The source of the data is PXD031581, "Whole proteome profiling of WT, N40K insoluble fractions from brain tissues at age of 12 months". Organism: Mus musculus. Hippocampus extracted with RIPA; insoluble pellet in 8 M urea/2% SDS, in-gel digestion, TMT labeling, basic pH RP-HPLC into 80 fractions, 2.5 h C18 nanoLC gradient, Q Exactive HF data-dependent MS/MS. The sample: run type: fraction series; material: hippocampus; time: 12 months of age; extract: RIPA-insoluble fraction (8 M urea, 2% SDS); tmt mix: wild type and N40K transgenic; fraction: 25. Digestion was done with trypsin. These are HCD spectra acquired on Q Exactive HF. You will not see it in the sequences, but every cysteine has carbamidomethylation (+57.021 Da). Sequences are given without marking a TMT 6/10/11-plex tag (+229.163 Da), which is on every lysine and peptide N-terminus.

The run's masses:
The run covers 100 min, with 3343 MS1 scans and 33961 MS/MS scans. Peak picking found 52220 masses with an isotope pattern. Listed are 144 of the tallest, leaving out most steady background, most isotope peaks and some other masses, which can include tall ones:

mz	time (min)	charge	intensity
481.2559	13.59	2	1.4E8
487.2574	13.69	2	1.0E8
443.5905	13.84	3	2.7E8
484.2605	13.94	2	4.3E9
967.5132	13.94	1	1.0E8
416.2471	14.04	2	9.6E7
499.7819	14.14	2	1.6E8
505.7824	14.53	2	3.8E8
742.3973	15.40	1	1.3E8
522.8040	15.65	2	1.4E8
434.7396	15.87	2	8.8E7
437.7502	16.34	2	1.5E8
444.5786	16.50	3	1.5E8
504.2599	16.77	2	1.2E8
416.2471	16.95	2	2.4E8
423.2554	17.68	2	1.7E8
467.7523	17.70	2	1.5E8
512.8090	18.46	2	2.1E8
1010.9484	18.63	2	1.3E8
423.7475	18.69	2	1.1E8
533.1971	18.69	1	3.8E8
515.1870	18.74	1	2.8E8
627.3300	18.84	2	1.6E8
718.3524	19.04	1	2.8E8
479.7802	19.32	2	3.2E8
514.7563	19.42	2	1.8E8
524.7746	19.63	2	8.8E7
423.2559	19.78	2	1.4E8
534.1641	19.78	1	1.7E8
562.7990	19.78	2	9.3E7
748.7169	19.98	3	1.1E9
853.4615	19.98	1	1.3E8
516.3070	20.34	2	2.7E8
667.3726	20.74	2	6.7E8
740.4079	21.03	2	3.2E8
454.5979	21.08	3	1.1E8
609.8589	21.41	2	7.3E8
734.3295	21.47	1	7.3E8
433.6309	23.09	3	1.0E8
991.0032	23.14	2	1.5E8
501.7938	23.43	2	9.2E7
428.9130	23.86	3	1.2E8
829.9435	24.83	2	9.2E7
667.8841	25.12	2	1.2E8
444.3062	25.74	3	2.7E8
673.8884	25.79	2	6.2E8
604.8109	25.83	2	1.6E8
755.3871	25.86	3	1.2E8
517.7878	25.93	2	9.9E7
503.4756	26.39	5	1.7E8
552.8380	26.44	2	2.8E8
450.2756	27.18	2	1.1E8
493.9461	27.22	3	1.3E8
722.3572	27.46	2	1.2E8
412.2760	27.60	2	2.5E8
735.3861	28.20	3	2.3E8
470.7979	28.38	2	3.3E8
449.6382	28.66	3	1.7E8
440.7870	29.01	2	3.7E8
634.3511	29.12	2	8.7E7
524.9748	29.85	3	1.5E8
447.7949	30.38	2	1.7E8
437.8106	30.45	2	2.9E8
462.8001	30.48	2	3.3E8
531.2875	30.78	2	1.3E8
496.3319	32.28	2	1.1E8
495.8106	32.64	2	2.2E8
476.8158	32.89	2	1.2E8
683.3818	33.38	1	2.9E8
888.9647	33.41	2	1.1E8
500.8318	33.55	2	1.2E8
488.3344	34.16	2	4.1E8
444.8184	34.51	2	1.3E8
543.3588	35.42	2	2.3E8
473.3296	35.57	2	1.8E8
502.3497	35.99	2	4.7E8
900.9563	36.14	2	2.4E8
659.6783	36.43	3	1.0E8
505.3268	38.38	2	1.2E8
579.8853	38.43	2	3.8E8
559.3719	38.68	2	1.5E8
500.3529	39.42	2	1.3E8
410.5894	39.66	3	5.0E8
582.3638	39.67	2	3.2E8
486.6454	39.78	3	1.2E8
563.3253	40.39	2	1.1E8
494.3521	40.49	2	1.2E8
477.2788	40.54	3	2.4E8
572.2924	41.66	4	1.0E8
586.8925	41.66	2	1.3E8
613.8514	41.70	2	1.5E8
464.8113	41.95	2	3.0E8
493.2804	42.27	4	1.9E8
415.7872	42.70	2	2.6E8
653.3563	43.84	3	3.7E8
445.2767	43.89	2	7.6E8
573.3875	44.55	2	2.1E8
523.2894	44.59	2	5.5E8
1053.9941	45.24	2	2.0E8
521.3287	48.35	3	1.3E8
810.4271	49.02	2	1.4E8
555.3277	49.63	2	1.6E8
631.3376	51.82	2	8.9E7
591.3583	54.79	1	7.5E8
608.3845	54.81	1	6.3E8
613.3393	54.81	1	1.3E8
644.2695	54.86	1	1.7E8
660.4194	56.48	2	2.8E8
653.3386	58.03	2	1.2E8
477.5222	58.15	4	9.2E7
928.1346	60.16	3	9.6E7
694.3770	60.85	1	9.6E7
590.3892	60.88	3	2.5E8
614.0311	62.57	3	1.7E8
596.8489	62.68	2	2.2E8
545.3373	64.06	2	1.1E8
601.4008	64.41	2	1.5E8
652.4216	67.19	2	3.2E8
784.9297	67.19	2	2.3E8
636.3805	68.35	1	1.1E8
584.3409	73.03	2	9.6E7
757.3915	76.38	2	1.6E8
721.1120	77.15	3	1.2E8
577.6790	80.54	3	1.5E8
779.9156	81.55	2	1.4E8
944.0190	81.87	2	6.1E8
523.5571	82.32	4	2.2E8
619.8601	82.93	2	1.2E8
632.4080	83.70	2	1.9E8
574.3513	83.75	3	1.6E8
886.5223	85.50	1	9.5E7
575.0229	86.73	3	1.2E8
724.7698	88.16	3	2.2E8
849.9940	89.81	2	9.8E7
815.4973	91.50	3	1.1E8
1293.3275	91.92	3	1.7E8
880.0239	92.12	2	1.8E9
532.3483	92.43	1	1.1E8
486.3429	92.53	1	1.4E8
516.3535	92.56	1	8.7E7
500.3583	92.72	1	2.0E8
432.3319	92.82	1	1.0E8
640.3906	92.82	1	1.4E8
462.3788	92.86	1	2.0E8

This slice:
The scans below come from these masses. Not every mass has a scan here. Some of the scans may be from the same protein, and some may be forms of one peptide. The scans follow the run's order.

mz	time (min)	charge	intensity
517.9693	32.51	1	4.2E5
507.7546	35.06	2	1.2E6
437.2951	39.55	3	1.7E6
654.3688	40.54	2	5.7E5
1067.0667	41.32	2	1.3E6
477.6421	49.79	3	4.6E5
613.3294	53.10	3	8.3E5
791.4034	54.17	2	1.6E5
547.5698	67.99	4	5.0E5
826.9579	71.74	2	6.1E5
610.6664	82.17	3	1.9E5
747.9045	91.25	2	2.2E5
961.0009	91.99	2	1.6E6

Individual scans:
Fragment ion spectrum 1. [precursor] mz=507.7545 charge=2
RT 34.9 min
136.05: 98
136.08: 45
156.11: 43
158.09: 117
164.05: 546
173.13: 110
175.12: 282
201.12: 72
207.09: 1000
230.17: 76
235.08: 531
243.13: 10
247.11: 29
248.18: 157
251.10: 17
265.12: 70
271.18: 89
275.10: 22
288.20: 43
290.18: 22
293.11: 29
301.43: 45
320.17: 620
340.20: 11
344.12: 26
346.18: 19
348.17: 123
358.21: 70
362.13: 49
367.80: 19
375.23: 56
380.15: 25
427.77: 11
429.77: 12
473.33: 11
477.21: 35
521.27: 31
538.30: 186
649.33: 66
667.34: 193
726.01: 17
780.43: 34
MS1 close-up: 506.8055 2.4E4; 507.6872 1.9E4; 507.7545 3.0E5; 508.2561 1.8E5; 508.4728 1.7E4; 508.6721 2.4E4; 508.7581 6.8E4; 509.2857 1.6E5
Possible identities: no reliable match

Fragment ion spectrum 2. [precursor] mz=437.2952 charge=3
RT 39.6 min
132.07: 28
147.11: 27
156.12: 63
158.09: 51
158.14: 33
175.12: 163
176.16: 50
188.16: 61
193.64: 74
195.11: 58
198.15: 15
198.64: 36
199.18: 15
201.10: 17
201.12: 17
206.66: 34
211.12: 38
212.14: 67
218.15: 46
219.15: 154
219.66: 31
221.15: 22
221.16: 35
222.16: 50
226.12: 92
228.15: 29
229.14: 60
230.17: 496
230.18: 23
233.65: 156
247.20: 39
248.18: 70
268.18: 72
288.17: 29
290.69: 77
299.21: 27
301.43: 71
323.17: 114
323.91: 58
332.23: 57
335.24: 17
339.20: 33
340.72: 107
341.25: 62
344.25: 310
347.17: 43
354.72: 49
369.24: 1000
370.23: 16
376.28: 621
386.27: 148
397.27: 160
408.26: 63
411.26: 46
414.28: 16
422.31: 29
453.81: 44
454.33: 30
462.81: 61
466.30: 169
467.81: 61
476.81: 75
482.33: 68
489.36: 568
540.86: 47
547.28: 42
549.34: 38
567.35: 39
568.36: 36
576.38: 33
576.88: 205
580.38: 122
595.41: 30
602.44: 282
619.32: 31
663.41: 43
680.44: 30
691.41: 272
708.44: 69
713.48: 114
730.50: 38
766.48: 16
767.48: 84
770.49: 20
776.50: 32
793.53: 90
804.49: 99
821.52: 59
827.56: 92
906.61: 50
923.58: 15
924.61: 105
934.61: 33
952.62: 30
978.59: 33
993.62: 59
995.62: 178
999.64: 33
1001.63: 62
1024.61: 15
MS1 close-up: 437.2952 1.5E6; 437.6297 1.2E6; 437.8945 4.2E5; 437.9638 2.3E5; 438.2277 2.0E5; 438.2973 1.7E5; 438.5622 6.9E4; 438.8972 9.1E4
Possible identities:
#1 RPPQLLK: 0.80
#2 RPPQILK: 0.20
Source protein: ADAMTS-like protein 1 (Adamtsl1, E9PWW5) (or a close relative)
Matched peaks for the first candidate:
- 376.28: y1
- 489.36: y2
- 230.17: tag ion
- 602.44: y3
- 691.41: b4-NH3
- 466.30: b2-NH3
- 233.65: b2-NH3++
- 386.27: b1
- 580.38: b3
- 323.17: internal PPQ
- 713.48: y4-NH3
- 924.61: y6
- 804.49: b5-NH3
- 827.56: y5
- 793.53: a5
- 290.69: b3++
- 193.64: b1++
- 708.44: b4
- 467.81: b6++
- 462.81: y6++
- 821.52: b5
- 906.61: a6
- 354.72: b4++
- 411.26: b5++
- 549.34: internal PPQLL
- 730.50: y4
- 339.20: internal PQL
- 934.61: b6
- 680.44: a4
- 414.28: y5++

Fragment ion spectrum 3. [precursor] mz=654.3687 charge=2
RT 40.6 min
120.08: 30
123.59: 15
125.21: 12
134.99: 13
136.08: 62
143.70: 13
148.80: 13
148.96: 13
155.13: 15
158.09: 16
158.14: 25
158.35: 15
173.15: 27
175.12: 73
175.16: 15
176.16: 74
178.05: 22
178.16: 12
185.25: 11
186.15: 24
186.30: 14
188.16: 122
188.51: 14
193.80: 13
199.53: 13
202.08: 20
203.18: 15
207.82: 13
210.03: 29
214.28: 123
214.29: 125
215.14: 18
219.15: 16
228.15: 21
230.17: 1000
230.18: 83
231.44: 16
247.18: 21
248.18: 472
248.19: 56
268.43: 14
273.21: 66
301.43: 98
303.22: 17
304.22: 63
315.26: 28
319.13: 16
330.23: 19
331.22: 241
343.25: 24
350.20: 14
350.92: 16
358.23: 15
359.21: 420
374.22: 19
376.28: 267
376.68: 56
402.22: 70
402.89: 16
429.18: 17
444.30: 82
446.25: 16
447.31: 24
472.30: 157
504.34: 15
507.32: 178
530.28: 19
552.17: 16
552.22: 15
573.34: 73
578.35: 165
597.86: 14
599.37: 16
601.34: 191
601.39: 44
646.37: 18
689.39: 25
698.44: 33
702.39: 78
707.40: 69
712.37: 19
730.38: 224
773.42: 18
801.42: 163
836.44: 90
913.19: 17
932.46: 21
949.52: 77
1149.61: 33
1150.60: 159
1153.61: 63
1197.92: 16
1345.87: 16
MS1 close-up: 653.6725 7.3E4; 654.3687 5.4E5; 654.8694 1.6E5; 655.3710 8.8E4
Possible identities:
#1 EIEEAMK: 0.99
Source protein: Serine and arginine-rich splicing factor 11 (Srsf11, E9Q6E5)
Matched peaks:
- 230.17: tag ion
- 359.21: b1
- 376.28: y1
- 331.22: a1
- 730.38: b4
- 601.34: b3
- 507.32: y2
- 578.35: y3
- 801.42: b5
- 472.30: b2
- 836.44: y5
- 444.30: a2
- 702.39: a4
- 949.52: y6
- 573.34: a3
- 707.40: y4
- 689.39: y4-H2O
- 932.46: b6
- 712.37: b4-H2O
- 773.42: a5

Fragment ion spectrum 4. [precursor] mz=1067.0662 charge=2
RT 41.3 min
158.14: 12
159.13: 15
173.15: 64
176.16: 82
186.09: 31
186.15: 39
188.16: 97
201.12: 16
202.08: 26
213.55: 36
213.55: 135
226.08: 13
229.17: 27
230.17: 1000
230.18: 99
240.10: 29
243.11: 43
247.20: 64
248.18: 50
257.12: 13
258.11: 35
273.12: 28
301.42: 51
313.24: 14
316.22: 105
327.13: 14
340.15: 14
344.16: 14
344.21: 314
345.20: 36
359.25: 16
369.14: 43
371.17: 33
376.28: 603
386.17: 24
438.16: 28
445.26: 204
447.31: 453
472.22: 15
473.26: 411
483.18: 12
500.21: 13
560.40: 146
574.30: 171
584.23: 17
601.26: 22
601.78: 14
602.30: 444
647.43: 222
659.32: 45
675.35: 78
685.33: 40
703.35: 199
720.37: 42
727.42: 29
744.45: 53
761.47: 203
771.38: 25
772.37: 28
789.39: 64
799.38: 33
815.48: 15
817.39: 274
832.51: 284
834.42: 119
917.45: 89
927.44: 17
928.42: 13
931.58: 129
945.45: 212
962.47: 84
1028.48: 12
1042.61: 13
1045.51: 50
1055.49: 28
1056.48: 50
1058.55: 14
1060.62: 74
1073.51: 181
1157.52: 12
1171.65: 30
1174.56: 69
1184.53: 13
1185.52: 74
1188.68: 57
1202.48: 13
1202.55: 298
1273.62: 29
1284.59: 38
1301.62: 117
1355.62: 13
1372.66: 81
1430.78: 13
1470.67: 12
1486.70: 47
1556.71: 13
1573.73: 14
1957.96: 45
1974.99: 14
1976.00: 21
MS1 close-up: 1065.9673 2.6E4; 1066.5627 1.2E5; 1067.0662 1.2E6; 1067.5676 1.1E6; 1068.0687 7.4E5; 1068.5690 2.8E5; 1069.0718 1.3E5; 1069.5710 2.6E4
Possible identities:
#1 NEETNQQEVANSLAK: 0.99
Source protein: DnaJ heat shock protein family (Hsp40) member C13 (Dnajc13, D4AFX7)
Matched peaks:
- 230.17: tag ion
- 376.28: y1
- 447.31: y2
- 602.30: b3
- 473.26: b2
- 344.21: b1
- 1202.55: b8
- 832.51: y6
- 817.39: b5
- 647.43: y4
- 945.45: b6
- 445.26: a2
- 761.47: y5
- 703.35: b4
- 1073.51: b7
- 574.30: a3
- 560.40: y3
- 931.58: y7
- 1301.62: b9
- 316.22: a1
- 917.45: a6
- 1372.66: b10
- 675.35: a4
- 1185.52: b8-NH3
- 1060.62: y8
- 1174.56: a8
- 789.39: a5
- 1188.68: y9
- 744.45: y5-NH3
- 1045.51: a7
- 1056.48: b7-NH3
- 1486.70: b11
- 243.11: internal NQ
- 685.33: b4-H2O
- 1284.59: b9-NH3
- 258.11: internal QE
- 371.17: internal NQQ
- 799.38: b5-H2O
- 186.09: internal AN
- 1171.65: y9-NH3
- 240.10: internal QE-H2O
- 1273.62: a9
- 1055.49: b7-H2O
- 273.12: internal ANS
- 202.08: internal NS
- 386.17: internal QQE
- 927.44: b6-H2O
- 201.12: internal SL
- 359.25: y1-NH3
- 815.48: y6-NH3
- 472.22: internal TNQQ
- 344.16: internal TNQ
- 1058.55: prec-NH3++
- 1573.73: b12
- 1556.71: b12-NH3
- 1355.62: b10-NH3
- 500.21: internal NQQE
- 1430.78: y11
- 1042.61: y8-H2O
- 257.12: internal QQ
- 928.42: b6-NH3
- 1184.53: b8-H2O

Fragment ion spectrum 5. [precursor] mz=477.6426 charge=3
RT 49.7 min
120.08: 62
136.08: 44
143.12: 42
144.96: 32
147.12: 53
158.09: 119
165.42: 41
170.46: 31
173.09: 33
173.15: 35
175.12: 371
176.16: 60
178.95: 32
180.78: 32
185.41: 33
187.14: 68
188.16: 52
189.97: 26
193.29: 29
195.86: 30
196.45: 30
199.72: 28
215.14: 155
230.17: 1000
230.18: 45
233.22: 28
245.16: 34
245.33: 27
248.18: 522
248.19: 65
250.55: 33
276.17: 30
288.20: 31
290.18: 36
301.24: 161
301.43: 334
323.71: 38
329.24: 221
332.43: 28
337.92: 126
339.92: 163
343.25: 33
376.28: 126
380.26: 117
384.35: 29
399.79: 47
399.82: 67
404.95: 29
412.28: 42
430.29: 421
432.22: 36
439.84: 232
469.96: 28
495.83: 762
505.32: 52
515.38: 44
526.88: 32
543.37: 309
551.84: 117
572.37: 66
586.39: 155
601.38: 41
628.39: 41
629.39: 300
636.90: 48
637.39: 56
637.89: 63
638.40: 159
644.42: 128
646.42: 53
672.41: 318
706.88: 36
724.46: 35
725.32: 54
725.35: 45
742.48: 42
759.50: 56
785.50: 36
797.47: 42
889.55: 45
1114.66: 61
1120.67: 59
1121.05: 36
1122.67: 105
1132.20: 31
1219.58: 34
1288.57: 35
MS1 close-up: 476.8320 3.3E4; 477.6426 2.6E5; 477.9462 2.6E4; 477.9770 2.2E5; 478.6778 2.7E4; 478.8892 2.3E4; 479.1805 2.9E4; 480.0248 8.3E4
Possible identities:
#1 TVIELKNR: 0.80
#2 VTIELKNR: 0.10
Source protein: Leukocyte surface antigen CD47 (Cd47, Q61735), if the peptide is right
Matched peaks for the first candidate:
- 230.17: tag ion
- 430.29: b2
- 175.12: y1
- 672.41: b4
- 543.37: b3
- 629.39: y3-NH3
- 644.42: a4
- 158.09: y1-NH3
- 380.26: y4++
- 759.50: y4
- 646.42: y3
- 515.38: a3
- 412.28: b2-H2O
- 742.48: y4-NH3
- 323.71: y3++
- 785.50: b5

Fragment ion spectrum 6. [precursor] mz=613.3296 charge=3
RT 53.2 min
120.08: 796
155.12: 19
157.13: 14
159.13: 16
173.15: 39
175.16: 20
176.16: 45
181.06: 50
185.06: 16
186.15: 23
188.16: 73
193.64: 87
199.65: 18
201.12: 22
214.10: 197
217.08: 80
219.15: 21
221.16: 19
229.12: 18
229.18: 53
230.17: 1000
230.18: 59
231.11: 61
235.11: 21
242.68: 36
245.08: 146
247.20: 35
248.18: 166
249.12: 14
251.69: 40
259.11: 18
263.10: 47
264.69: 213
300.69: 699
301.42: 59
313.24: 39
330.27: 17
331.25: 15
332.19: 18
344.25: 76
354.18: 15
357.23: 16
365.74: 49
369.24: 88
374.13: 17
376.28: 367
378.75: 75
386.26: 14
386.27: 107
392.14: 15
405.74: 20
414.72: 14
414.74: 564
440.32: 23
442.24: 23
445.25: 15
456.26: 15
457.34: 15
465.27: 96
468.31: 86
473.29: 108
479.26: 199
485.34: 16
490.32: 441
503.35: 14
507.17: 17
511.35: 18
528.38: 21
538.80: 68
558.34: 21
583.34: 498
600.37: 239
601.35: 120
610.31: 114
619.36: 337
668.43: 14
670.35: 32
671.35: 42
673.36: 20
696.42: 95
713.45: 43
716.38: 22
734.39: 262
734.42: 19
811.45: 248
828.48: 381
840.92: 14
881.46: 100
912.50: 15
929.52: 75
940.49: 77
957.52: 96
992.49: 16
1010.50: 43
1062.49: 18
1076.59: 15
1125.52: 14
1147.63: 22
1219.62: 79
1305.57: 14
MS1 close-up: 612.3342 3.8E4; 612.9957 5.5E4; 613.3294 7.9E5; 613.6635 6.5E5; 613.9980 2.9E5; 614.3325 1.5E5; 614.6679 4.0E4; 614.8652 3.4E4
Possible identities:
#1 RVDIDEFDENK: 0.99
Source protein: Actin-related protein 2/3 complex subunit 5-like protein (Arpc5l, Q9D898)
Matched peaks:
- 230.17: tag ion
- 120.08: Imm-F
- 300.69: b3++
- 414.74: b5++
- 583.34: b3-NH3
- 490.32: y2
- 828.48: b5
- 376.28: y1
- 619.36: y3
- 734.39: y4
- 811.45: b5-NH3
- 600.37: b3
- 479.26: b6++
- 245.08: internal DE
- 601.35: y3-H2O
- 610.31: b8++
- 473.29: y2-NH3
- 386.27: b1
- 881.46: y5
- 957.52: b6
- 696.42: b4-NH3
- 193.64: b1++
- 468.31: b2-NH3
- 217.08: internal DE-CO
- 1219.62: b8
- 940.49: b6-NH3
- 929.52: a6
- 263.10: internal FD
- 713.45: b4
- 1010.50: y6
- 201.12: internal DI-CO
- 716.38: y4-H2O
- 235.11: internal FD-CO
- 405.74: b5-H2O++
- 229.12: internal DI
- 374.13: internal DEF-H2O
- 507.17: internal DEFD
- 992.49: y6-H2O
- 357.23: b4++
- 485.34: b2
- 392.14: internal DEF
- 457.34: a2
- 1125.52: y7

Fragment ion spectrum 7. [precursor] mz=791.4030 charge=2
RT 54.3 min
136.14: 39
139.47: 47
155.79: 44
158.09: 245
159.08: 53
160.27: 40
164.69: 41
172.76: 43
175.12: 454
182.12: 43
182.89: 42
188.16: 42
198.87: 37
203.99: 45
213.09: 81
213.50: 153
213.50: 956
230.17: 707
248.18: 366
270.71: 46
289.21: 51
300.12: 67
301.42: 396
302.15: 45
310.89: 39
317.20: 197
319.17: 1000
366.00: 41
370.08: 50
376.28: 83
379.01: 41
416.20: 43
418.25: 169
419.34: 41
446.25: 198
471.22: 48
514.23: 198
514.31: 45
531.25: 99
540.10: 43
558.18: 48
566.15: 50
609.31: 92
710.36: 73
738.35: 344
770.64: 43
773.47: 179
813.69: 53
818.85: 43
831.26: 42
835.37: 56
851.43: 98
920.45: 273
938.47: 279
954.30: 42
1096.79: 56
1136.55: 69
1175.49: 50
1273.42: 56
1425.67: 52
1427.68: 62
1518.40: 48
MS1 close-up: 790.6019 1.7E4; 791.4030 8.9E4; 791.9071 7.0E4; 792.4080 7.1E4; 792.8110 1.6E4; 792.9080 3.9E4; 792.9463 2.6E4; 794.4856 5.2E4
Possible identities:
#1 SEYELSIPDSGR: 0.99
Source protein: Serine/threonine-protein kinase N2 (Pkn2, Q8BWW9)
Matched peaks:
- 319.17: y3
- 230.17: tag ion
- 175.12: y1
- 738.35: b4
- 938.47: b6
- 920.45: b6-H2O
- 158.09: y1-NH3
- 446.25: b2
- 514.23: y5-NH3
- 317.20: b1
- 418.25: a2
- 531.25: y5
- 851.43: b5
- 609.31: b3
- 213.09: internal PD
- 710.36: a4
- 1136.55: y10
- 300.12: internal PDS
- 289.21: a1
- 302.15: y3-NH3

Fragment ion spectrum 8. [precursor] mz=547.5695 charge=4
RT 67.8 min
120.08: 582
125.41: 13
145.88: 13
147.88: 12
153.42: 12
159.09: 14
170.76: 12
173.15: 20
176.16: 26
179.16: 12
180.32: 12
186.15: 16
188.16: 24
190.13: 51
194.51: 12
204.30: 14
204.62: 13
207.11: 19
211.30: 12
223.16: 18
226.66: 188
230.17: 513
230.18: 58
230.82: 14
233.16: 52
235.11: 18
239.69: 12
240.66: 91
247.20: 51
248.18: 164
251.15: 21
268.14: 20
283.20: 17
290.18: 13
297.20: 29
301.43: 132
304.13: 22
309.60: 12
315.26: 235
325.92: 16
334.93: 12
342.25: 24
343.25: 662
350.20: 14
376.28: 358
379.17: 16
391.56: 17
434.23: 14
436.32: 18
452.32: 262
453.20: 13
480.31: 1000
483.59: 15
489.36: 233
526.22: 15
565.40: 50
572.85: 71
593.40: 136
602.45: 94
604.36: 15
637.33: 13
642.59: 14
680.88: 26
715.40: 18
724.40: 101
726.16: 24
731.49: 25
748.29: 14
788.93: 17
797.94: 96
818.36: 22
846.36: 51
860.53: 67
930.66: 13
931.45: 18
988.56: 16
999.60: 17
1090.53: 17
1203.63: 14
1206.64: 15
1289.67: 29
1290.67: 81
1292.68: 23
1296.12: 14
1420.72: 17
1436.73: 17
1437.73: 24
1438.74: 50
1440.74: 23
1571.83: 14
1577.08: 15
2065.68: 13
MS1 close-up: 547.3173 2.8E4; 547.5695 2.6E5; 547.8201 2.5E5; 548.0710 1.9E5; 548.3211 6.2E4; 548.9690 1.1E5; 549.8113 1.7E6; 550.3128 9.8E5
Possible identities:
#1 LHLFSSEQREEIIK: 0.99
Source protein: DnaJ heat shock protein family (Hsp40) member C13 (Dnajc13, D4AFX7)
Matched peaks:
- 480.31: b2
- 343.25: b1
- 120.08: Imm-F
- 230.17: tag ion
- 376.28: y1
- 452.32: a2
- 315.26: a1
- 489.36: y2
- 593.40: b3
- 724.40: y10++
- 797.94: y11++
- 602.45: y3
- 240.66: b2++
- 572.85: y7++
- 860.53: y5
- 565.40: a3
- 297.20: b3++
- 680.88: y9++
- 731.49: y4
- 251.15: internal HL
- 207.11: internal FS-CO
- 235.11: internal FS
- 715.40: y10-H2O++
- 223.16: internal HL-CO
- 999.60: y6-NH3
- 788.93: y11-H2O++

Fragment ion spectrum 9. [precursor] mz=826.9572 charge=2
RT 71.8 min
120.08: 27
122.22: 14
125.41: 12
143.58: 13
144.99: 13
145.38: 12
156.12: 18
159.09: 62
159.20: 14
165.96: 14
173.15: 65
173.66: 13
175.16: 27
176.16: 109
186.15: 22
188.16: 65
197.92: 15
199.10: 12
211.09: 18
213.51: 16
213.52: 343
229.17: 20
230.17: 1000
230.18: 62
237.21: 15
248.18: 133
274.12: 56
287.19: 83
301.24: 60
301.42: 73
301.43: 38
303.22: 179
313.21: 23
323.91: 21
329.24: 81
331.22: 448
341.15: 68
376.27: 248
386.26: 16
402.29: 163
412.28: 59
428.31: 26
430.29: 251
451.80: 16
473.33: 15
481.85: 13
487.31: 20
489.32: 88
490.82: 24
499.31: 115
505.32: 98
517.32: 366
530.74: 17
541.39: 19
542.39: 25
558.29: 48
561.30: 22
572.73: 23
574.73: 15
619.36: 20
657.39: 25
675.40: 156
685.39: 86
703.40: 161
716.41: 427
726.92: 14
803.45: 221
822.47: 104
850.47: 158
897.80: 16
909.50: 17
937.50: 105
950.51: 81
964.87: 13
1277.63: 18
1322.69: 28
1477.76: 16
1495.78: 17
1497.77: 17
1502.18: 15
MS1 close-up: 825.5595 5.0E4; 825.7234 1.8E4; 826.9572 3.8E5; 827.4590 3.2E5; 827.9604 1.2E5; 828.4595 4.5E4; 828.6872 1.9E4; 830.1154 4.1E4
Possible identities:
#1 TVSWFSPNEK: 0.99
Source protein: Leukocyte surface antigen CD47 (Cd47, Q61735)
Matched peaks:
- 230.17: tag ion
- 331.22: b1
- 716.41: y4
- 517.32: b3
- 430.29: b2
- 376.27: y1
- 803.45: y5
- 303.22: a1
- 402.29: a2
- 703.40: b4
- 850.47: b5
- 675.40: a4
- 499.31: b3-H2O
- 937.50: b6
- 822.47: a5
- 505.32: y2
- 489.32: a3
- 685.39: b4-H2O
- 950.51: y6
- 341.15: internal PNE
- 159.09: Imm-W
- 412.28: b2-H2O
- 274.12: internal SW
- 1322.69: y9
- 120.08: Imm-F
- 619.36: y3
- 487.31: y2-H2O
- 1277.63: b9
- 909.50: a6

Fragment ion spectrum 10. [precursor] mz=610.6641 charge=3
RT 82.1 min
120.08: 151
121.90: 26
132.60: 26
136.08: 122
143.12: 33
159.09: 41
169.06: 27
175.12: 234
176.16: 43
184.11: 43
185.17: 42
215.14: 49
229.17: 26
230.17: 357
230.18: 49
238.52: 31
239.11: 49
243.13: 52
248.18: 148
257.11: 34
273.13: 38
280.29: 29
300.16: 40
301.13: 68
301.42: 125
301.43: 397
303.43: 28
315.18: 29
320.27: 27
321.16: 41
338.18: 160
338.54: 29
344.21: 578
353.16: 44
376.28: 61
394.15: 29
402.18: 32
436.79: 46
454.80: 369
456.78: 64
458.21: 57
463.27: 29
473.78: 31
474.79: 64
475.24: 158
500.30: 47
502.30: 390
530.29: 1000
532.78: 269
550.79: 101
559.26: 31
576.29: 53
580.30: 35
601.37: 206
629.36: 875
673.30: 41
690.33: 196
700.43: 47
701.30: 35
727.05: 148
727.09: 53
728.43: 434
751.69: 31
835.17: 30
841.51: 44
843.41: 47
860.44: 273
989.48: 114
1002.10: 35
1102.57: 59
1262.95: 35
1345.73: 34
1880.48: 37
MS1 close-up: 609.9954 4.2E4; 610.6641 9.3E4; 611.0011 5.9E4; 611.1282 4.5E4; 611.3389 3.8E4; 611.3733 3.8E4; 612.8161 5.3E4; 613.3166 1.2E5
Possible identities:
#1 NWVVLEGLNTHYR: 0.90
Source protein: Large ribosomal subunit protein uL24m (Mrpl24, Q9CQ06)
Matched peaks:
- 530.29: b2
- 629.36: b3
- 344.21: b1
- 728.43: b4
- 502.30: a2
- 230.17: tag ion
- 860.44: y7
- 175.12: y1
- 601.37: a3
- 690.33: y5
- 338.18: y2
- 475.24: y3
- 136.08: Imm-Y
- 989.48: y8
- 301.13: internal HY
- 1102.57: y9
- 458.21: y3-NH3
- 576.29: y4
- 243.13: internal LE
- 215.14: internal LE-CO
- 239.11: internal TH
- 700.43: a4
- 843.41: y7-NH3
- 841.51: b5
- 353.16: internal NTH
- 159.09: Imm-W
- 321.16: y2-NH3
- 673.30: y5-NH3
- 300.16: internal LEG
- 273.13: internal HY-CO
- 402.18: internal THY
- 559.26: y4-NH3

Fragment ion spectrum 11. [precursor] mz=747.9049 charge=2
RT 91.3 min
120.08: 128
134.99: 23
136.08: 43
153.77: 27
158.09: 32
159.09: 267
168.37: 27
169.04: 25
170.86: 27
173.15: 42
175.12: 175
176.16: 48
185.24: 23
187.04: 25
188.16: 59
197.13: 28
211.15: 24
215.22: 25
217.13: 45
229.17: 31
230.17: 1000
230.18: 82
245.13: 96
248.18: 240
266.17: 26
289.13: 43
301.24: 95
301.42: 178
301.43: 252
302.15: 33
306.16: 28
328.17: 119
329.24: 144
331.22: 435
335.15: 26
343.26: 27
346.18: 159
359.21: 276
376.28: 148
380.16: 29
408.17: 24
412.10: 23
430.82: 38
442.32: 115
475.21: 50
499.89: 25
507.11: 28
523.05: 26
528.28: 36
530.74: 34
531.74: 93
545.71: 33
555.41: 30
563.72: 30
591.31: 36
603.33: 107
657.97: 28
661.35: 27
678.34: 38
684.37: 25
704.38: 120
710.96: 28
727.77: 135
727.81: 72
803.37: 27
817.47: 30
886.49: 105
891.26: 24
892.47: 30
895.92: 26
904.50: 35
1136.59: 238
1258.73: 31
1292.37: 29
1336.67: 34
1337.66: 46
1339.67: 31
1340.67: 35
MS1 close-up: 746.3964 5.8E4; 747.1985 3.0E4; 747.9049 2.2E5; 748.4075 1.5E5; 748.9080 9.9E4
Possible identities:
#1 EPFTISVWMR: 0.99
Source protein: Calsyntenin-1 (Clstn1, Q9EPL2)
Matched peaks:
- 230.17: tag ion
- 331.22: a1
- 359.21: b1
- 159.09: Imm-W
- 1136.59: y9
- 175.12: y1
- 346.18: internal PFT
- 120.08: Imm-F
- 704.38: b4
- 328.17: internal PFT-H2O
- 603.33: b3
- 886.49: b6-H2O
- 475.21: y3-NH3
- 289.13: y2-NH3
- 678.34: y5
- 591.31: y4
- 904.50: b6
- 158.09: y1-NH3
- 892.47: y7
- 817.47: b5
- 306.16: y2

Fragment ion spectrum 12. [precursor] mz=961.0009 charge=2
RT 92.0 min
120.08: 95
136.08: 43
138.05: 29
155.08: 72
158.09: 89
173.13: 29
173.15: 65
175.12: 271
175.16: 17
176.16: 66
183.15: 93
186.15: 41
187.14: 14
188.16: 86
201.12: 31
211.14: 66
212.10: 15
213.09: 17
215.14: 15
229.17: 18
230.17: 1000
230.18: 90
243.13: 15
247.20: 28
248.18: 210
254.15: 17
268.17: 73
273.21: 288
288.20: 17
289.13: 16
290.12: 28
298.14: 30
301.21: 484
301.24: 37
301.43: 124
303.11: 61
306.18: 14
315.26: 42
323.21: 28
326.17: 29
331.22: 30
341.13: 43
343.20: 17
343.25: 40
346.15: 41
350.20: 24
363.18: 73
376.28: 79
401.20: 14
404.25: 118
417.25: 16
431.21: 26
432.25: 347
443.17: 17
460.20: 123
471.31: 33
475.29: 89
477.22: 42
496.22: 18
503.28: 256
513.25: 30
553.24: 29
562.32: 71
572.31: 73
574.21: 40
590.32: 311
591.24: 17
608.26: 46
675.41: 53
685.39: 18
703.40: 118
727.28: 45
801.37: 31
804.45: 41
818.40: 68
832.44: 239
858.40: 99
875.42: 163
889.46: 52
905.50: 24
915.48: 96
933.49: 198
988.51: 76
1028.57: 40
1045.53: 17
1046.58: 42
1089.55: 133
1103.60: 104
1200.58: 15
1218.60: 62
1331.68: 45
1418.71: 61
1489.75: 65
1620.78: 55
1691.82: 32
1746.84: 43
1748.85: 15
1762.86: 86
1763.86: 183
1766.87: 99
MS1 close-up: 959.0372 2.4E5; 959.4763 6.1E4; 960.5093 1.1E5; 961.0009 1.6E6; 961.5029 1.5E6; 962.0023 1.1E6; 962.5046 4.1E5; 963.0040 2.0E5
Possible identities:
#1 AMASLETIGPLMNGMR: 0.99
Source protein: DnaJ heat shock protein family (Hsp40) member C13 (Dnajc13, D4AFX7)
Matched peaks:
- 230.17: tag ion
- 301.21: b1
- 432.25: b2
- 590.32: b4
- 273.21: a1
- 175.12: y1
- 503.28: b3
- 832.44: b6
- 933.49: b7
- 875.42: y8
- 1089.55: y10
- 460.20: y4-NH3
- 703.40: b5
- 404.25: a2
- 1103.60: b9
- 858.40: y8-NH3
- 915.48: b7-H2O
- 183.15: internal PL-CO
- 158.09: y1-NH3
- 475.29: a3
- 988.51: y9
- 363.18: y3
- 572.31: b4-H2O
- 268.17: internal IGP
- 155.08: internal GP
- 562.32: a4
- 818.40: y7
- 211.14: internal PL
- 1489.75: y14
- 1218.60: y11
- 1418.71: y13
- 303.11: internal MNG
- 1620.78: y15
- 675.41: a5
- 608.26: y5
- 1331.68: y12
- 477.22: y4
- 1046.58: b8
- 804.45: a6
- 346.15: y3-NH3
- 1028.57: b8-H2O
- 201.12: internal SL
- 801.37: y7-NH3
- 513.25: internal PLMNG
- 173.13: internal SL-CO
- 290.12: internal MAS
- 431.21: internal SLET
- 905.50: a7
- 685.39: b5-H2O
- 591.24: y5-NH3
- 289.13: y2-NH3
- 1200.58: y11-H2O
- 215.14: internal TI
- 243.13: internal LE
- 187.14: internal TI-CO
- 401.20: internal ASLE

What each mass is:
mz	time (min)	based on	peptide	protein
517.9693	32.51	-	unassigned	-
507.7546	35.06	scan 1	unassigned	-
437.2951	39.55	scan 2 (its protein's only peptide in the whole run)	RPPQLLK (I or L uncertain)	Adamtsl1 (or a close relative) (rests on one peptide)
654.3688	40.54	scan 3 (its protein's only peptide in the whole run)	EIEEAMK	Srsf11 (rests on one peptide)
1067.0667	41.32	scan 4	NEETNQQEVANSLAK	Dnajc13
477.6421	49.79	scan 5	TVIELKNR (uncertain)	Cd47, if the peptide is right
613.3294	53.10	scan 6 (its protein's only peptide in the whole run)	RVDIDEFDENK	Arpc5l (rests on one peptide)
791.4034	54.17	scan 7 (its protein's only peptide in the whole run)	SEYELSIPDSGR	Pkn2 (rests on one peptide)
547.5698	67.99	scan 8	LHLFSSEQREEIIK	Dnajc13
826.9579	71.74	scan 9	TVSWFSPNEK	Cd47
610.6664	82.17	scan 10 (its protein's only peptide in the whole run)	NWVVLEGLNTHYR	Mrpl24 (rests on one peptide)
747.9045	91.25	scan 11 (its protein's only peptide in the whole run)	EPFTISVWMR	Clstn1 (rests on one peptide)
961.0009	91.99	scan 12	AMASLETIGPLMNGMR	Dnajc13

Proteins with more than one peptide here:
- Scans 4, 8 and 12: 3 peptides of DnaJ heat shock protein family (Hsp40) member C13 (Dnajc13, D4AFX7). These scans cover residues 179-192, 1571-1585 and 2090-2105 of its 2248 residues.